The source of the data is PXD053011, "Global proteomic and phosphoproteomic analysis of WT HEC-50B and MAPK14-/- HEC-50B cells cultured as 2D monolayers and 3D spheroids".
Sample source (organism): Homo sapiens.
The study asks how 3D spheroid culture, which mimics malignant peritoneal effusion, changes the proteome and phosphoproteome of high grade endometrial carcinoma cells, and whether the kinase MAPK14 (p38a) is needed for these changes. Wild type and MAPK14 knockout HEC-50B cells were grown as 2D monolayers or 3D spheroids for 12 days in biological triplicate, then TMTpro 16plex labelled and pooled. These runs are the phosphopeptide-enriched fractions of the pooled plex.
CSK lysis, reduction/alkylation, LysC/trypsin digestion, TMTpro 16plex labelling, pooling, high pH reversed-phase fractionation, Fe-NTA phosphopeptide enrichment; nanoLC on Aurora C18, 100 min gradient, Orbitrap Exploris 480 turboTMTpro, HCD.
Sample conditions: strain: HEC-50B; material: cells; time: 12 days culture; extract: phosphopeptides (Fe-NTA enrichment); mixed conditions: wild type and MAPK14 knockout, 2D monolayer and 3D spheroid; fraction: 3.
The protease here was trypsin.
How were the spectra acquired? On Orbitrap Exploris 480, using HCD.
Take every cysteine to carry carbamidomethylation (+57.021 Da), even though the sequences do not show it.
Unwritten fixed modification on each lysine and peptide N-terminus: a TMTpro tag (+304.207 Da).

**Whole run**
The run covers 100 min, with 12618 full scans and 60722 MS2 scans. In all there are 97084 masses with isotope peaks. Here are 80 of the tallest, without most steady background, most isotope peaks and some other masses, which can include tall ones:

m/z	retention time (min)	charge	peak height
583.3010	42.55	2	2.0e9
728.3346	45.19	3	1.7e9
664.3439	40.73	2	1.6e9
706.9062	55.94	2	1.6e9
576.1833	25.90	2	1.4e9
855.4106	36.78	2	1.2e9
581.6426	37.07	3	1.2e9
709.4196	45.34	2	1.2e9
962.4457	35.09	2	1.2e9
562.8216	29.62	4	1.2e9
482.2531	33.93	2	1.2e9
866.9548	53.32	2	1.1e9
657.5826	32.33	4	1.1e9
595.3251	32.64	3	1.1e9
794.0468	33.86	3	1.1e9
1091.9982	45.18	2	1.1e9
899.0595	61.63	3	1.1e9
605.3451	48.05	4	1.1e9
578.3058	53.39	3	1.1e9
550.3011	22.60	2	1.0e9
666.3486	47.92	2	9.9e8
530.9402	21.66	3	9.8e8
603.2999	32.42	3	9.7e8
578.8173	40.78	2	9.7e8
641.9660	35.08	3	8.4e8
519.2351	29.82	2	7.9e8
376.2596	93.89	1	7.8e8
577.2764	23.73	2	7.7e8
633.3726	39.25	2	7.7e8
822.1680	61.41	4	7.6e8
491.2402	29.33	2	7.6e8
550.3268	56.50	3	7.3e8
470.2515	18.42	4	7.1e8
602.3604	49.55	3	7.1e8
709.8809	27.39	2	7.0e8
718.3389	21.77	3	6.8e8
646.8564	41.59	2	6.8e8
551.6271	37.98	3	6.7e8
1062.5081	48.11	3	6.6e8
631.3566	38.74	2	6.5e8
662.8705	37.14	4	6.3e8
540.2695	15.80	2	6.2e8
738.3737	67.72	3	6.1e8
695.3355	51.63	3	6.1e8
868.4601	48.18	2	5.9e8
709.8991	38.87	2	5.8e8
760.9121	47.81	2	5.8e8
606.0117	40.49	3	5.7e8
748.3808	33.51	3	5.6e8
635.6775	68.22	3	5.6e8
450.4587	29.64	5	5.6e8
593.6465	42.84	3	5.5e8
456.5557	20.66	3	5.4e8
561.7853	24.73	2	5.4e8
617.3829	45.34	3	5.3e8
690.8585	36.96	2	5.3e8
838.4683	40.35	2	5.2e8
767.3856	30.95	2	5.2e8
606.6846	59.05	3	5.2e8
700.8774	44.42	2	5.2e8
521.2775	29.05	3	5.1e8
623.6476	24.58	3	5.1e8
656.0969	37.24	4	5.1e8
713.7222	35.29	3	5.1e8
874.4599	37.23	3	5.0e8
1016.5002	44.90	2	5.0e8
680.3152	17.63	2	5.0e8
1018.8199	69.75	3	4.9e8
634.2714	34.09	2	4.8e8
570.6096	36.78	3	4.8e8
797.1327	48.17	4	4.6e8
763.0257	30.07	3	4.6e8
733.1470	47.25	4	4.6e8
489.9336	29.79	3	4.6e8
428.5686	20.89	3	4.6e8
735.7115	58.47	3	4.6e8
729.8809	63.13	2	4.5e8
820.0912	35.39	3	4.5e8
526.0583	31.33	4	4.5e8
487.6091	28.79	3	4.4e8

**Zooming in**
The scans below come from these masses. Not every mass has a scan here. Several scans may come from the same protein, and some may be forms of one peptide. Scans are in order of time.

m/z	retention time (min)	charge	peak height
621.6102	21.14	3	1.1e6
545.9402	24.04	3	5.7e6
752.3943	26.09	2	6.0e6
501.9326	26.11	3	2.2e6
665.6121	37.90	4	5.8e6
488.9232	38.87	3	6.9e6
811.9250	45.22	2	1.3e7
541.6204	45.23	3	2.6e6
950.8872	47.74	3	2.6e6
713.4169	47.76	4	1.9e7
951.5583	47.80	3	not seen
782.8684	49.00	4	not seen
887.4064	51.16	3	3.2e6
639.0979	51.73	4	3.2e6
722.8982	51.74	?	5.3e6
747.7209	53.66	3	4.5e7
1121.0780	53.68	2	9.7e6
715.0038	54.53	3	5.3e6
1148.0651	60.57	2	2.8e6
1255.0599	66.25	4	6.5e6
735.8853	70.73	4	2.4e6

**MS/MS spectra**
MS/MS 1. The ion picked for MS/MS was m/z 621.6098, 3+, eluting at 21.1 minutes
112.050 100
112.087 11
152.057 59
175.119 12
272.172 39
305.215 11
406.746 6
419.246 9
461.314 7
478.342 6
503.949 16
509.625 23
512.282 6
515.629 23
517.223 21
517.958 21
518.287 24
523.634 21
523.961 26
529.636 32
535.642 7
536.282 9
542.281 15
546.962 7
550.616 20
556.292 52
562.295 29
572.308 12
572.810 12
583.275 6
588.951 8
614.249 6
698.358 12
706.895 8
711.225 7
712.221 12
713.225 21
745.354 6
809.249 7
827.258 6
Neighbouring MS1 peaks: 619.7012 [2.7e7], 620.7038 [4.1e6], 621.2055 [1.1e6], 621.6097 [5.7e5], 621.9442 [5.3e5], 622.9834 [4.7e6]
Best candidate: no peptide assigned

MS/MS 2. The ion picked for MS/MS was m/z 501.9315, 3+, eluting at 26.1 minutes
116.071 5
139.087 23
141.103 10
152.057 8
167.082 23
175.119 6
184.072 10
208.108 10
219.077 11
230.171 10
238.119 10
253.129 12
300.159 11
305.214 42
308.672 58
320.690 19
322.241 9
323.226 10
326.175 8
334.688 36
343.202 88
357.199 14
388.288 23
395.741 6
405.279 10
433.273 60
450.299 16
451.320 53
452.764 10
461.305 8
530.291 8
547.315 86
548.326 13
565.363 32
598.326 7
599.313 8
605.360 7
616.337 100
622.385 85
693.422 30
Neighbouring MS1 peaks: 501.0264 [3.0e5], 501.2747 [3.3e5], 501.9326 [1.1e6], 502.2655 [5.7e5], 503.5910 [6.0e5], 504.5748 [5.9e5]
Best candidate: QNS(ph)PAGNK, firm
From: Ataxin-2 (ATXN2, Q99700)
What each peak is: 451.320 [y1], 565.363 [y2], 622.385 [y3], 693.422 [y4], 395.741 [y5++], 433.273 [b1], 547.315 [b2], 605.360 [y3-NH3], 530.291 [b2-NH3], 616.337 [b3-H3PO4], 405.279 [a1], 305.214 [tag ion]

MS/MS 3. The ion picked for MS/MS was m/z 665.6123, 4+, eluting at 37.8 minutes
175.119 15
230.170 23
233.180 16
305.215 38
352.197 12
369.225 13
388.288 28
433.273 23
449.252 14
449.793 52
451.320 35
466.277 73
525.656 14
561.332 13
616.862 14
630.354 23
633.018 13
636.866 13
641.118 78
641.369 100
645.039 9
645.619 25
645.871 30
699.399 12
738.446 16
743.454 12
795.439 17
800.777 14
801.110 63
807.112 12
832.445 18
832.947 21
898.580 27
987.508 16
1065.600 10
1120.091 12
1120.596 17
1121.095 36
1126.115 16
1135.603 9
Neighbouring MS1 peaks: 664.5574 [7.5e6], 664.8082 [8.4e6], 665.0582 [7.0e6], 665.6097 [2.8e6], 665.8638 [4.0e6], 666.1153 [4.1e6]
Best candidate: QQS(ph)IEDKEDKPPPR, firm
From: Protein PRRC2B (PRRC2B, Q5JSZ5)
What each peak is: 175.119 [y1], 369.225 [y3], 466.277 [y4], 898.580 [y5], 449.793 [y5++], 525.656 [y8+++], 433.273 [b1], 561.332 [b2], 352.197 [y3-NH3], 449.252 [y4-NH3], 630.354 [b3-H3PO4], 987.508 [b6-H3PO4], 832.445 [b9-H3PO4++], 641.118 [p-H3PO4++++], 305.215 [tag ion], 641.369 [p-H3PO4++++ M+1], 832.947 [b9-H3PO4++ M+1]

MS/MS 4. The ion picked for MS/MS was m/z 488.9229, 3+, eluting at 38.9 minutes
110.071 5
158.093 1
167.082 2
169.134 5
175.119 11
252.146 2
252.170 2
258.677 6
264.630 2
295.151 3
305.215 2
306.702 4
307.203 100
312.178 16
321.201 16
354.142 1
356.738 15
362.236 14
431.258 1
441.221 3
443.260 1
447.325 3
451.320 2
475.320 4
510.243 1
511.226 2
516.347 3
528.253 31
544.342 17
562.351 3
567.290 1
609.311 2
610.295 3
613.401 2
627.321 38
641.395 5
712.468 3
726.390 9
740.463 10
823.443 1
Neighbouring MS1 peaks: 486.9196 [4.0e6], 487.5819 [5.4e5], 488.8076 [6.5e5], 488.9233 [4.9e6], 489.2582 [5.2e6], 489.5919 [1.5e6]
Best candidate: GIS(ph)PVVSEHR, firm
From: Ataxin-2 (ATXN2, Q99700)
What each peak is: 175.119 [y1], 312.178 [y2], 441.221 [y3], 528.253 [y4], 264.630 [y4++], 627.321 [y5], 726.390 [y6], 823.443 [y7], 362.236 [b1], 475.320 [b2], 158.093 [y1-NH3], 295.151 [y2-NH3], 510.243 [y4-H2O], 511.226 [y4-NH3], 609.311 [y5-H2O], 610.295 [y5-NH3], 544.342 [b3-H3PO4], 641.395 [b4-H3PO4], 740.463 [b5-H3PO4], 447.325 [a2], 354.142 [SEH internal], 110.071 [imm. H], 305.215 [tag ion]

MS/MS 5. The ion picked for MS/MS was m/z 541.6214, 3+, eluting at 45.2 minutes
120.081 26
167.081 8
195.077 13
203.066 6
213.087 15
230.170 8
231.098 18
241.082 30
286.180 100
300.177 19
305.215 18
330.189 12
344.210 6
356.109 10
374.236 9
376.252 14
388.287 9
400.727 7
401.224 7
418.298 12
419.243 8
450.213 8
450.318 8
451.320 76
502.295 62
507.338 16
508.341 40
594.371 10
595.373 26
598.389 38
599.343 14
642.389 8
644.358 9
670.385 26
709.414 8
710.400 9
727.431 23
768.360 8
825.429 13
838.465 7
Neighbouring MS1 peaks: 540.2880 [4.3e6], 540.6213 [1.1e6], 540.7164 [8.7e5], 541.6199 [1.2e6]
Best candidate: AGS(ph)PAQEFK, firm
From: Protein PRRC2B (PRRC2B, Q5JSZ5)
What each peak is: 451.320 [y1], 598.389 [y2], 727.431 [y3], 376.252 [b1], 768.360 [b5], 709.414 [y3-H2O], 710.400 [y3-NH3], 838.465 [y4-NH3], 419.243 [y4-H2O++], 502.295 [b3-H3PO4], 599.343 [b4-H3PO4], 670.385 [b5-H3PO4], 120.081 [imm. F], 305.215 [tag ion]

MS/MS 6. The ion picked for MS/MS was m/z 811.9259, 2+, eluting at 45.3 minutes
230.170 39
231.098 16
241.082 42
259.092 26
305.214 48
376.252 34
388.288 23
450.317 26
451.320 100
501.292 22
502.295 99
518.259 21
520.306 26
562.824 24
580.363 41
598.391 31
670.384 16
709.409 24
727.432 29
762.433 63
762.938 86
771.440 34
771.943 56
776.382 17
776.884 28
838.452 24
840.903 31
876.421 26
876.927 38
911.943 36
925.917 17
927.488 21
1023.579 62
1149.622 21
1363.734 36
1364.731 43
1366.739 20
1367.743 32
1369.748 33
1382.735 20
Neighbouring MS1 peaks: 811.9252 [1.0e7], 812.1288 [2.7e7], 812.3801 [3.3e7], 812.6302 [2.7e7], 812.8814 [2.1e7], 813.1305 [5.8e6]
The same neutral mass as scan 5, in a different charge state and at about the same time. The peaks in common include scan 5's b1, y1, y2 and y3.
Best candidate: AGS(ph)PAQEFK, firm
From: Protein PRRC2B (PRRC2B, Q5JSZ5)
What each peak is: 451.320 [y1], 598.391 [y2], 727.432 [y3], 1023.579 [y6], 376.252 [b1], 1149.622 [y8-H3PO4], 502.295 [b3-H3PO4], 670.384 [b5-H3PO4], 927.488 [b7-H3PO4], 762.938 [p-H3PO4++], 305.214 [tag ion]

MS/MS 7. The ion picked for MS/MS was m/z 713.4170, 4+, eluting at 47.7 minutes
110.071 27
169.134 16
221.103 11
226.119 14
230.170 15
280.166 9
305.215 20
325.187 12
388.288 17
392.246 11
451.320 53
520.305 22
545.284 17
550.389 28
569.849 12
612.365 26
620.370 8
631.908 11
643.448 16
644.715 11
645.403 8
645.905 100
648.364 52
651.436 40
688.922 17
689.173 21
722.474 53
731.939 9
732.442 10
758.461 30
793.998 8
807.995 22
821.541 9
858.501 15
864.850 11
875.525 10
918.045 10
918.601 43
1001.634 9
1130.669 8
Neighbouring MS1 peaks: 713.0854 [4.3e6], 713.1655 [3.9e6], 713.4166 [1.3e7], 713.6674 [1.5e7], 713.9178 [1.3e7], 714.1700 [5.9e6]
Best candidate: SQQPLKPQVHT(ph)PVATVK, firm
From: SCY1-like protein 2 (SCYL2, Q6P3W7)
What each peak is: 451.320 [y1], 550.389 [y2], 651.436 [y3], 722.474 [y4], 821.541 [y5], 918.601 [y6], 392.246 [b1], 520.305 [b2], 648.364 [b3], 858.501 [b5], 645.905 [b6++], 758.461 [b8++], 807.995 [b9++], 1001.634 [y7-H3PO4], 569.849 [y8-H3PO4++], 731.939 [y11-H3PO4++], 918.045 [b11-H3PO4++], 620.370 [a3], 688.922 [p-H3PO4++++], 226.119 [QP internal], 325.187 [PQV internal], 643.448 [PLK internal], 110.071 [imm. H], 305.215 [tag ion], 689.173 [p-H3PO4++++ M+1], 732.442 [y11-H3PO4++ M+1]

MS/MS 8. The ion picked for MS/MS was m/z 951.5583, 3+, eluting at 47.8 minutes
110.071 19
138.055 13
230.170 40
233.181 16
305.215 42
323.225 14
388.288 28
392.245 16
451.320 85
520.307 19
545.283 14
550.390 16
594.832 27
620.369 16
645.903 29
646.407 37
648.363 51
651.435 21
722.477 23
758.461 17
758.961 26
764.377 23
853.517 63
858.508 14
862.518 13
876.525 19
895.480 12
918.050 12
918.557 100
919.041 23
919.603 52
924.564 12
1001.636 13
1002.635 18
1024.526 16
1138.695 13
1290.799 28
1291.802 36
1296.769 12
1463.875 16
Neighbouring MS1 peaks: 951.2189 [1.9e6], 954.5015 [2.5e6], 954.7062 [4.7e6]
Best candidate: SQQPLKPQVHT(ph)PVATVK with an M+2 precursor, firm
From: SCY1-like protein 2 (SCYL2, Q6P3W7)
What each peak is: 451.320 [y1], 550.390 [y2], 651.435 [y3], 722.477 [y4], 392.245 [b1], 520.307 [b2], 648.363 [b3], 858.508 [b5], 1290.799 [b6], 645.903 [b6++], 758.461 [b8++], 876.525 [b10++], 1001.636 [y7-H3PO4], 1138.695 [y8-H3PO4], 918.050 [b11-H3PO4++], 620.369 [a3], 110.071 [imm. H], 305.215 [tag ion], 646.407 [b6++ M+1], 758.961 [b8++ M+1], 918.557 [b11-H3PO4++ M+1], 1002.635 [y7-H3PO4 M+1], 1291.802 [b6 M+1]

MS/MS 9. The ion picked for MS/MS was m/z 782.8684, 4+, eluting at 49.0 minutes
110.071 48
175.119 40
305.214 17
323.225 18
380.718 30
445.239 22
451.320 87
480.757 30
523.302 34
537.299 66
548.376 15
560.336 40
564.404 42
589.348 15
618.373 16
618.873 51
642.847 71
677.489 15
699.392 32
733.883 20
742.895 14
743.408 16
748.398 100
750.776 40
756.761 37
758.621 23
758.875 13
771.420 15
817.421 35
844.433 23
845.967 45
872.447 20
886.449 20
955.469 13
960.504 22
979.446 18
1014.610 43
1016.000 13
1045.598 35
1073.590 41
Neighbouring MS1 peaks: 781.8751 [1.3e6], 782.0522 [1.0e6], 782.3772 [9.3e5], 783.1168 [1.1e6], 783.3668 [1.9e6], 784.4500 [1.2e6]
Best candidate: RSPDEALPGGLSGCSSGSGHS(ph)PYALER, good
From: Protein PRRC2B (PRRC2B, Q5JSZ5)
What each peak is: 175.119 [y1], 748.398 [y6], 380.718 [b4++], 445.239 [b5++], 960.504 [b6], 480.757 [b6++], 1073.590 [b7], 537.299 [b7++], 642.847 [b10++], 699.392 [b11++], 771.420 [b13++], 817.421 [y7-H3PO4], 979.446 [y20-H3PO4++], 743.408 [b4-NH3], 872.447 [b5-NH3], 1045.598 [a7], 110.071 [imm. H], 305.214 [tag ion]

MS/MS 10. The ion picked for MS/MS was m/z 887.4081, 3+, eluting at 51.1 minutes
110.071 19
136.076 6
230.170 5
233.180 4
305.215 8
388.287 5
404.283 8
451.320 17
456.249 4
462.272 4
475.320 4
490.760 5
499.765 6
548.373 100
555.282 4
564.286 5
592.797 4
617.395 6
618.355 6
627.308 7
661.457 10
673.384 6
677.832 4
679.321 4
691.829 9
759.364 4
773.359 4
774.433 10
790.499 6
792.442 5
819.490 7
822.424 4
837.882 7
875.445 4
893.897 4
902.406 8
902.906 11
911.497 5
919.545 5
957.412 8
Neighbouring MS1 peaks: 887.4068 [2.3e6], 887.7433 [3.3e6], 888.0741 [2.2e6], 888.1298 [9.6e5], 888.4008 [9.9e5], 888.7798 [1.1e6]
Best candidate: VAS(ph)ETHSEGS(ph)EYEELPK, tentative; else VASETHS(ph)EGS(ph)EYEELPK, speculative; else VASET(ph)HSEGS(ph)EYEELPK, speculative; else VAS(ph)ETHSEGSEY(ph)EELPK, speculative
From: Protein PRRC2B (PRRC2B, Q5JSZ5)
What each peak is (top candidate): 451.320 [y1], 548.373 [y2], 661.457 [y3], 790.499 [y4], 919.545 [y5], 404.283 [b1], 475.320 [b2], 673.384 [b4-H3PO4], 774.433 [b5-H3PO4], 911.497 [b6-H3PO4], 456.249 [b6-H3PO4++], 499.765 [b7-H3PO4++], 564.286 [b8-H3PO4++], 592.797 [b9-H3PO4++], 110.071 [imm. H], 136.076 [imm. Y], 305.215 [tag ion]

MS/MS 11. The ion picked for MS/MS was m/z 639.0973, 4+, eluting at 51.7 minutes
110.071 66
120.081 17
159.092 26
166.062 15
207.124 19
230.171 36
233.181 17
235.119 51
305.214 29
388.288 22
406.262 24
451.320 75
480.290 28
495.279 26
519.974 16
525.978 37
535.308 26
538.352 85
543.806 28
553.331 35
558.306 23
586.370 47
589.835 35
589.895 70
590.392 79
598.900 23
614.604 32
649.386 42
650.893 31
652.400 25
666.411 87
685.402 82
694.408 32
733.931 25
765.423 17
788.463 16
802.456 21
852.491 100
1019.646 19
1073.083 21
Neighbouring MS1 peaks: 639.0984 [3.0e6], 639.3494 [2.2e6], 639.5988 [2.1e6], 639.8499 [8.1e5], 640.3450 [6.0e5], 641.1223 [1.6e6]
Best candidate: TFVSKES(ph)PHWQSK, firm
From: Protein PRRC2B (PRRC2B, Q5JSZ5)
What each peak is: 451.320 [y1], 538.352 [y2], 666.411 [y3], 852.491 [y4], 495.279 [y5++], 543.806 [y6++], 406.262 [b1], 553.331 [b2], 652.400 [b3], 586.370 [b5++], 650.893 [b6++], 649.386 [y3-NH3], 685.402 [b7-H3PO4++], 733.931 [b8-H3PO4++], 802.456 [b9-H3PO4++], 614.604 [p-H3PO4++++], 207.124 [PH-CO internal], 235.119 [PH internal], 110.071 [imm. H], 120.081 [imm. F], 159.092 [imm. W], 305.214 [tag ion]

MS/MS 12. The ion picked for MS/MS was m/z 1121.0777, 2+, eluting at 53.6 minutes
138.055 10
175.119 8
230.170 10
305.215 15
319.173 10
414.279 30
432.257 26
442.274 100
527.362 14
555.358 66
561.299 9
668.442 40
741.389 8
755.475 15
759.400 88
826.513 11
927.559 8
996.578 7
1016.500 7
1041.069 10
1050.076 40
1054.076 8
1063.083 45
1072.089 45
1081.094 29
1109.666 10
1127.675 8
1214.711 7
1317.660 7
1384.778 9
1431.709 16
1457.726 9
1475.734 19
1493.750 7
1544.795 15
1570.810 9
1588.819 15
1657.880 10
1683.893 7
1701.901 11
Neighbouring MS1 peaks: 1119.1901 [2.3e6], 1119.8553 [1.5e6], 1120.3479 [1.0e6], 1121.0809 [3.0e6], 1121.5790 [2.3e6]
Best candidate: HIISATSLSTS(ph)PTELGSR, good
From: Protein PRRC2B (PRRC2B, Q5JSZ5)
What each peak is: 175.119 [y1], 319.173 [y3], 432.257 [y4], 561.299 [y5], 759.400 [y7], 442.274 [b1], 555.358 [b2], 668.442 [b3], 755.475 [b4], 826.513 [b5], 927.559 [b6], 1127.675 [b8], 1214.711 [b9], 741.389 [y7-H2O], 1016.500 [y10-H3PO4], 1317.660 [y13-H3PO4], 1475.734 [y15-H3PO4], 1588.819 [y16-H3PO4], 1701.901 [y17-H3PO4], 996.578 [b7-H2O], 1109.666 [b8-H2O], 1384.778 [b11-H3PO4], 414.279 [a1], 527.362 [a2], 1072.089 [p-H3PO4++], 305.215 [tag ion]

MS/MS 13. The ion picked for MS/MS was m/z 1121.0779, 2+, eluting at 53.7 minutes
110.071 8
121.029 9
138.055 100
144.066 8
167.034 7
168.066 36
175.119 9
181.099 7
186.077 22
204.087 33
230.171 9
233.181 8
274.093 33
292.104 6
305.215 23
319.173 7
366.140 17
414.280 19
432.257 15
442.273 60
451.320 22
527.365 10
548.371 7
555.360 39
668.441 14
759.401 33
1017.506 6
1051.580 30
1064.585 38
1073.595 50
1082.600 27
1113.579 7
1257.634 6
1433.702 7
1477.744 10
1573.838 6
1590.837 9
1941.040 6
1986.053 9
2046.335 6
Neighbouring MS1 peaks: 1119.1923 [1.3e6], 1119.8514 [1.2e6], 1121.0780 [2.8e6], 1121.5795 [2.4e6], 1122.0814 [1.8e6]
Best candidate: HIISATSLSTS(ph)PTELGSR, speculative; else HIIS(ph)ATSLSTSPTELGSR, speculative; else HIISATS(ph)LSTSPTELGSR, speculative; else HIISAT(ph)SLSTSPTELGSR, speculative
From: Protein PRRC2B (PRRC2B, Q5JSZ5), if the peptide is right
What each peak is (top candidate): 175.119 [y1], 319.173 [y3], 432.257 [y4], 759.401 [y7], 442.273 [b1], 555.360 [b2], 668.441 [b3], 414.280 [a1], 527.365 [a2], 110.071 [imm. H], 305.215 [tag ion]

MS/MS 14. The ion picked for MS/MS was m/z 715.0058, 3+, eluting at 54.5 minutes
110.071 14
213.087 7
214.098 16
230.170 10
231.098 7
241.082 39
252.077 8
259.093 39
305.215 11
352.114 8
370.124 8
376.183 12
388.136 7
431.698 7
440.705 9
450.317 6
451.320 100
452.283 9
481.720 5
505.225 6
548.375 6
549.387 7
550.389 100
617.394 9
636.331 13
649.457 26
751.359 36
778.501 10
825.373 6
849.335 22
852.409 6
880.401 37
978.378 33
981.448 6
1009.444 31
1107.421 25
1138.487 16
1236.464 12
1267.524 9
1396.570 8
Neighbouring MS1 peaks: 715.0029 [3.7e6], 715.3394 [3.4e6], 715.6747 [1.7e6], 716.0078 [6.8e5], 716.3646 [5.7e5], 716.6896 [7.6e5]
Best candidate: FS(ph)DDEEEEEVVK, firm
From: Protein PRRC2B (PRRC2B, Q5JSZ5)
What each peak is: 451.320 [y1], 550.389 [y2], 649.457 [y3], 778.501 [y4], 452.283 [b1], 849.335 [b4], 978.378 [b5], 1107.421 [b6], 1236.464 [b7], 636.331 [b3-H3PO4], 751.359 [b4-H3PO4], 880.401 [b5-H3PO4], 1009.444 [b6-H3PO4], 1138.487 [b7-H3PO4], 1267.524 [b8-H3PO4], 1396.570 [b9-H3PO4], 231.098 [EE-CO internal], 241.082 [EE-H2O internal], 259.093 [EE internal], 370.124 [EEE-H2O internal], 388.136 [EEE internal], 305.215 [tag ion]

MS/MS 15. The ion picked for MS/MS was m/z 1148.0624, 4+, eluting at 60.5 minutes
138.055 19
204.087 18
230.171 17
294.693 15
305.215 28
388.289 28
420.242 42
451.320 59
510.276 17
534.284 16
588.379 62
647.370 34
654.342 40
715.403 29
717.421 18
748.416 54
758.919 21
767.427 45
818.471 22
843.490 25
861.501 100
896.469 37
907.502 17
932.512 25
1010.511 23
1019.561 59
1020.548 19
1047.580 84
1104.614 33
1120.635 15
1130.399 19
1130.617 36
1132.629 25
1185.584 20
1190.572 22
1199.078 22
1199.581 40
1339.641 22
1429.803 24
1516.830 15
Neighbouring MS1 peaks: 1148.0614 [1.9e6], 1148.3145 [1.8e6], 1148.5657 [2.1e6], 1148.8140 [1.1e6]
Best candidate: DSFIENSSSNCTSGSSKPNS(ph)PSISPSILSNTEHK with an M+1 precursor, speculative; else DSFIENSSSNCTSGSSKPN(deam)S(ph)PSISPSILSNTEHK, speculative; else DSFIENSSSN(deam)CTSGSSKPNS(ph)PSISPSILSNTEHK, speculative
From: Ataxin-2 (ATXN2, Q99700), if the peptide is right
What each peak is (top candidate): 451.320 [y1], 588.379 [y2], 294.693 [y2++], 717.421 [y3], 818.471 [y4], 932.512 [y5], 510.276 [y6++], 1132.629 [y7], 1429.803 [y10], 715.403 [y10++], 1516.830 [y11], 758.919 [y11++], 907.502 [y14++], 420.242 [b1], 654.342 [b3], 767.427 [b4], 896.469 [b5], 1010.511 [b6], 1199.078 [b17++], 1190.572 [b17-NH3++], 305.215 [tag ion], 1199.581 [b17++ M+1]

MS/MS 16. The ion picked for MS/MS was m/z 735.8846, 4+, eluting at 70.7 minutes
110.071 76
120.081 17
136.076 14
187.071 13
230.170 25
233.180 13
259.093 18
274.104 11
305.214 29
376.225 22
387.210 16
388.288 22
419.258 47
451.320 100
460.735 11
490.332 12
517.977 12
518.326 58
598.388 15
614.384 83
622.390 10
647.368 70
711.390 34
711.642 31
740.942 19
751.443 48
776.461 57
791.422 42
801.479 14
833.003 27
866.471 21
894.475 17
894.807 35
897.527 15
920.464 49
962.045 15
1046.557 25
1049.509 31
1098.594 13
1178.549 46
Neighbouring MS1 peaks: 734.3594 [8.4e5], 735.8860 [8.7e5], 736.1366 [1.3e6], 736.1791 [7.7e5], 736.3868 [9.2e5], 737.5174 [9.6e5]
Best candidate: NVESGEEELAS(ph)KLDHYK, firm
From: Serine/threonine-protein phosphatase PGAM5, mitochondrial (PGAM5, Q96HS1)
What each peak is: 451.320 [y1], 614.384 [y2], 751.443 [y3], 376.225 [y3++], 866.471 [y4], 419.258 [b1], 518.326 [b2], 647.368 [b3], 791.422 [b5], 920.464 [b6], 1049.509 [b7], 1178.549 [b8], 740.942 [y7-H3PO4++], 776.461 [y8-H3PO4++], 833.003 [y9-H3PO4++], 897.527 [y10-H3PO4++], 962.045 [y11-H3PO4++], 1098.594 [y14-H3PO4++], 1046.557 [b14-H3PO4++], 490.332 [a2], 711.390 [p-H3PO4++++], 187.071 [GE internal], 259.093 [EE internal], 274.104 [ESG internal], 110.071 [imm. H], 136.076 [imm. Y], 305.214 [tag ion], 711.642 [p-H3PO4++++ M+1]

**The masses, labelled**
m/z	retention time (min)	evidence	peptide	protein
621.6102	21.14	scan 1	not assigned	-
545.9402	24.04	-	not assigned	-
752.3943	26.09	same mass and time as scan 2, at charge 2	QNS(ph)PAGNK	ATXN2
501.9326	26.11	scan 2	QNS(ph)PAGNK	ATXN2
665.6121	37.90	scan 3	QQS(ph)IEDKEDKPPPR	PRRC2B
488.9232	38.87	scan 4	GIS(ph)PVVSEHR	ATXN2
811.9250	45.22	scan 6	AGS(ph)PAQEFK	PRRC2B
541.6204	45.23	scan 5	AGS(ph)PAQEFK	PRRC2B
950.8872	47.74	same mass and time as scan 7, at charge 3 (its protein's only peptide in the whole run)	SQQPLKPQVHT(ph)PVATVK	SCYL2 (rests on one peptide)
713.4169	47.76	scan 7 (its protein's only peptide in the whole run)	SQQPLKPQVHT(ph)PVATVK	SCYL2 (rests on one peptide)
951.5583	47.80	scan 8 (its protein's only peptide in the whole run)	SQQPLKPQVHT(ph)PVATVK with an M+2 precursor	SCYL2 (rests on one peptide)
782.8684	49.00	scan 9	RSPDEALPGGLSGCSSGSGHS(ph)PYALER	PRRC2B
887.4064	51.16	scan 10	VAS(ph)ETHSEGS(ph)EYEELPK (site uncertain)	PRRC2B
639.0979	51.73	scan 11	TFVSKES(ph)PHWQSK	PRRC2B
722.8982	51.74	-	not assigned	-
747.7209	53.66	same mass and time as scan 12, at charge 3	HIISATSLSTS(ph)PTELGSR	PRRC2B
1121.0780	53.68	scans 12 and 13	HIISATSLSTS(ph)PTELGSR	PRRC2B
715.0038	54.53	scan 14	FS(ph)DDEEEEEVVK	PRRC2B
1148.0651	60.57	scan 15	DSFIENSSSNCTSGSSKPNS(ph)PSISPSILSNTEHK with an M+1 precursor (only a guess)	ATXN2, if the peptide is right
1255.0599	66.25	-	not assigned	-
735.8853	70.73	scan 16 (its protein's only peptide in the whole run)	NVESGEEELAS(ph)KLDHYK	PGAM5 (rests on one peptide)

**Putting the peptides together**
- Scans 2 and 4: 2 peptides of Ataxin-2 (ATXN2, Q99700). These scans cover residues 756-763 and 782-791 of its 1313 residues. Scan 15 may belong here too.
- Scans 3, 5, 6, 9, 10, 11, 12 and 14: 7 peptides of Protein PRRC2B (PRRC2B, Q5JSZ5). These scans cover residues 216-233, 387-398, 478-491, 611-619, 1130-1146, 1218-1230 and 1469-1495 of its 2229 residues. Scan 13 may belong here too.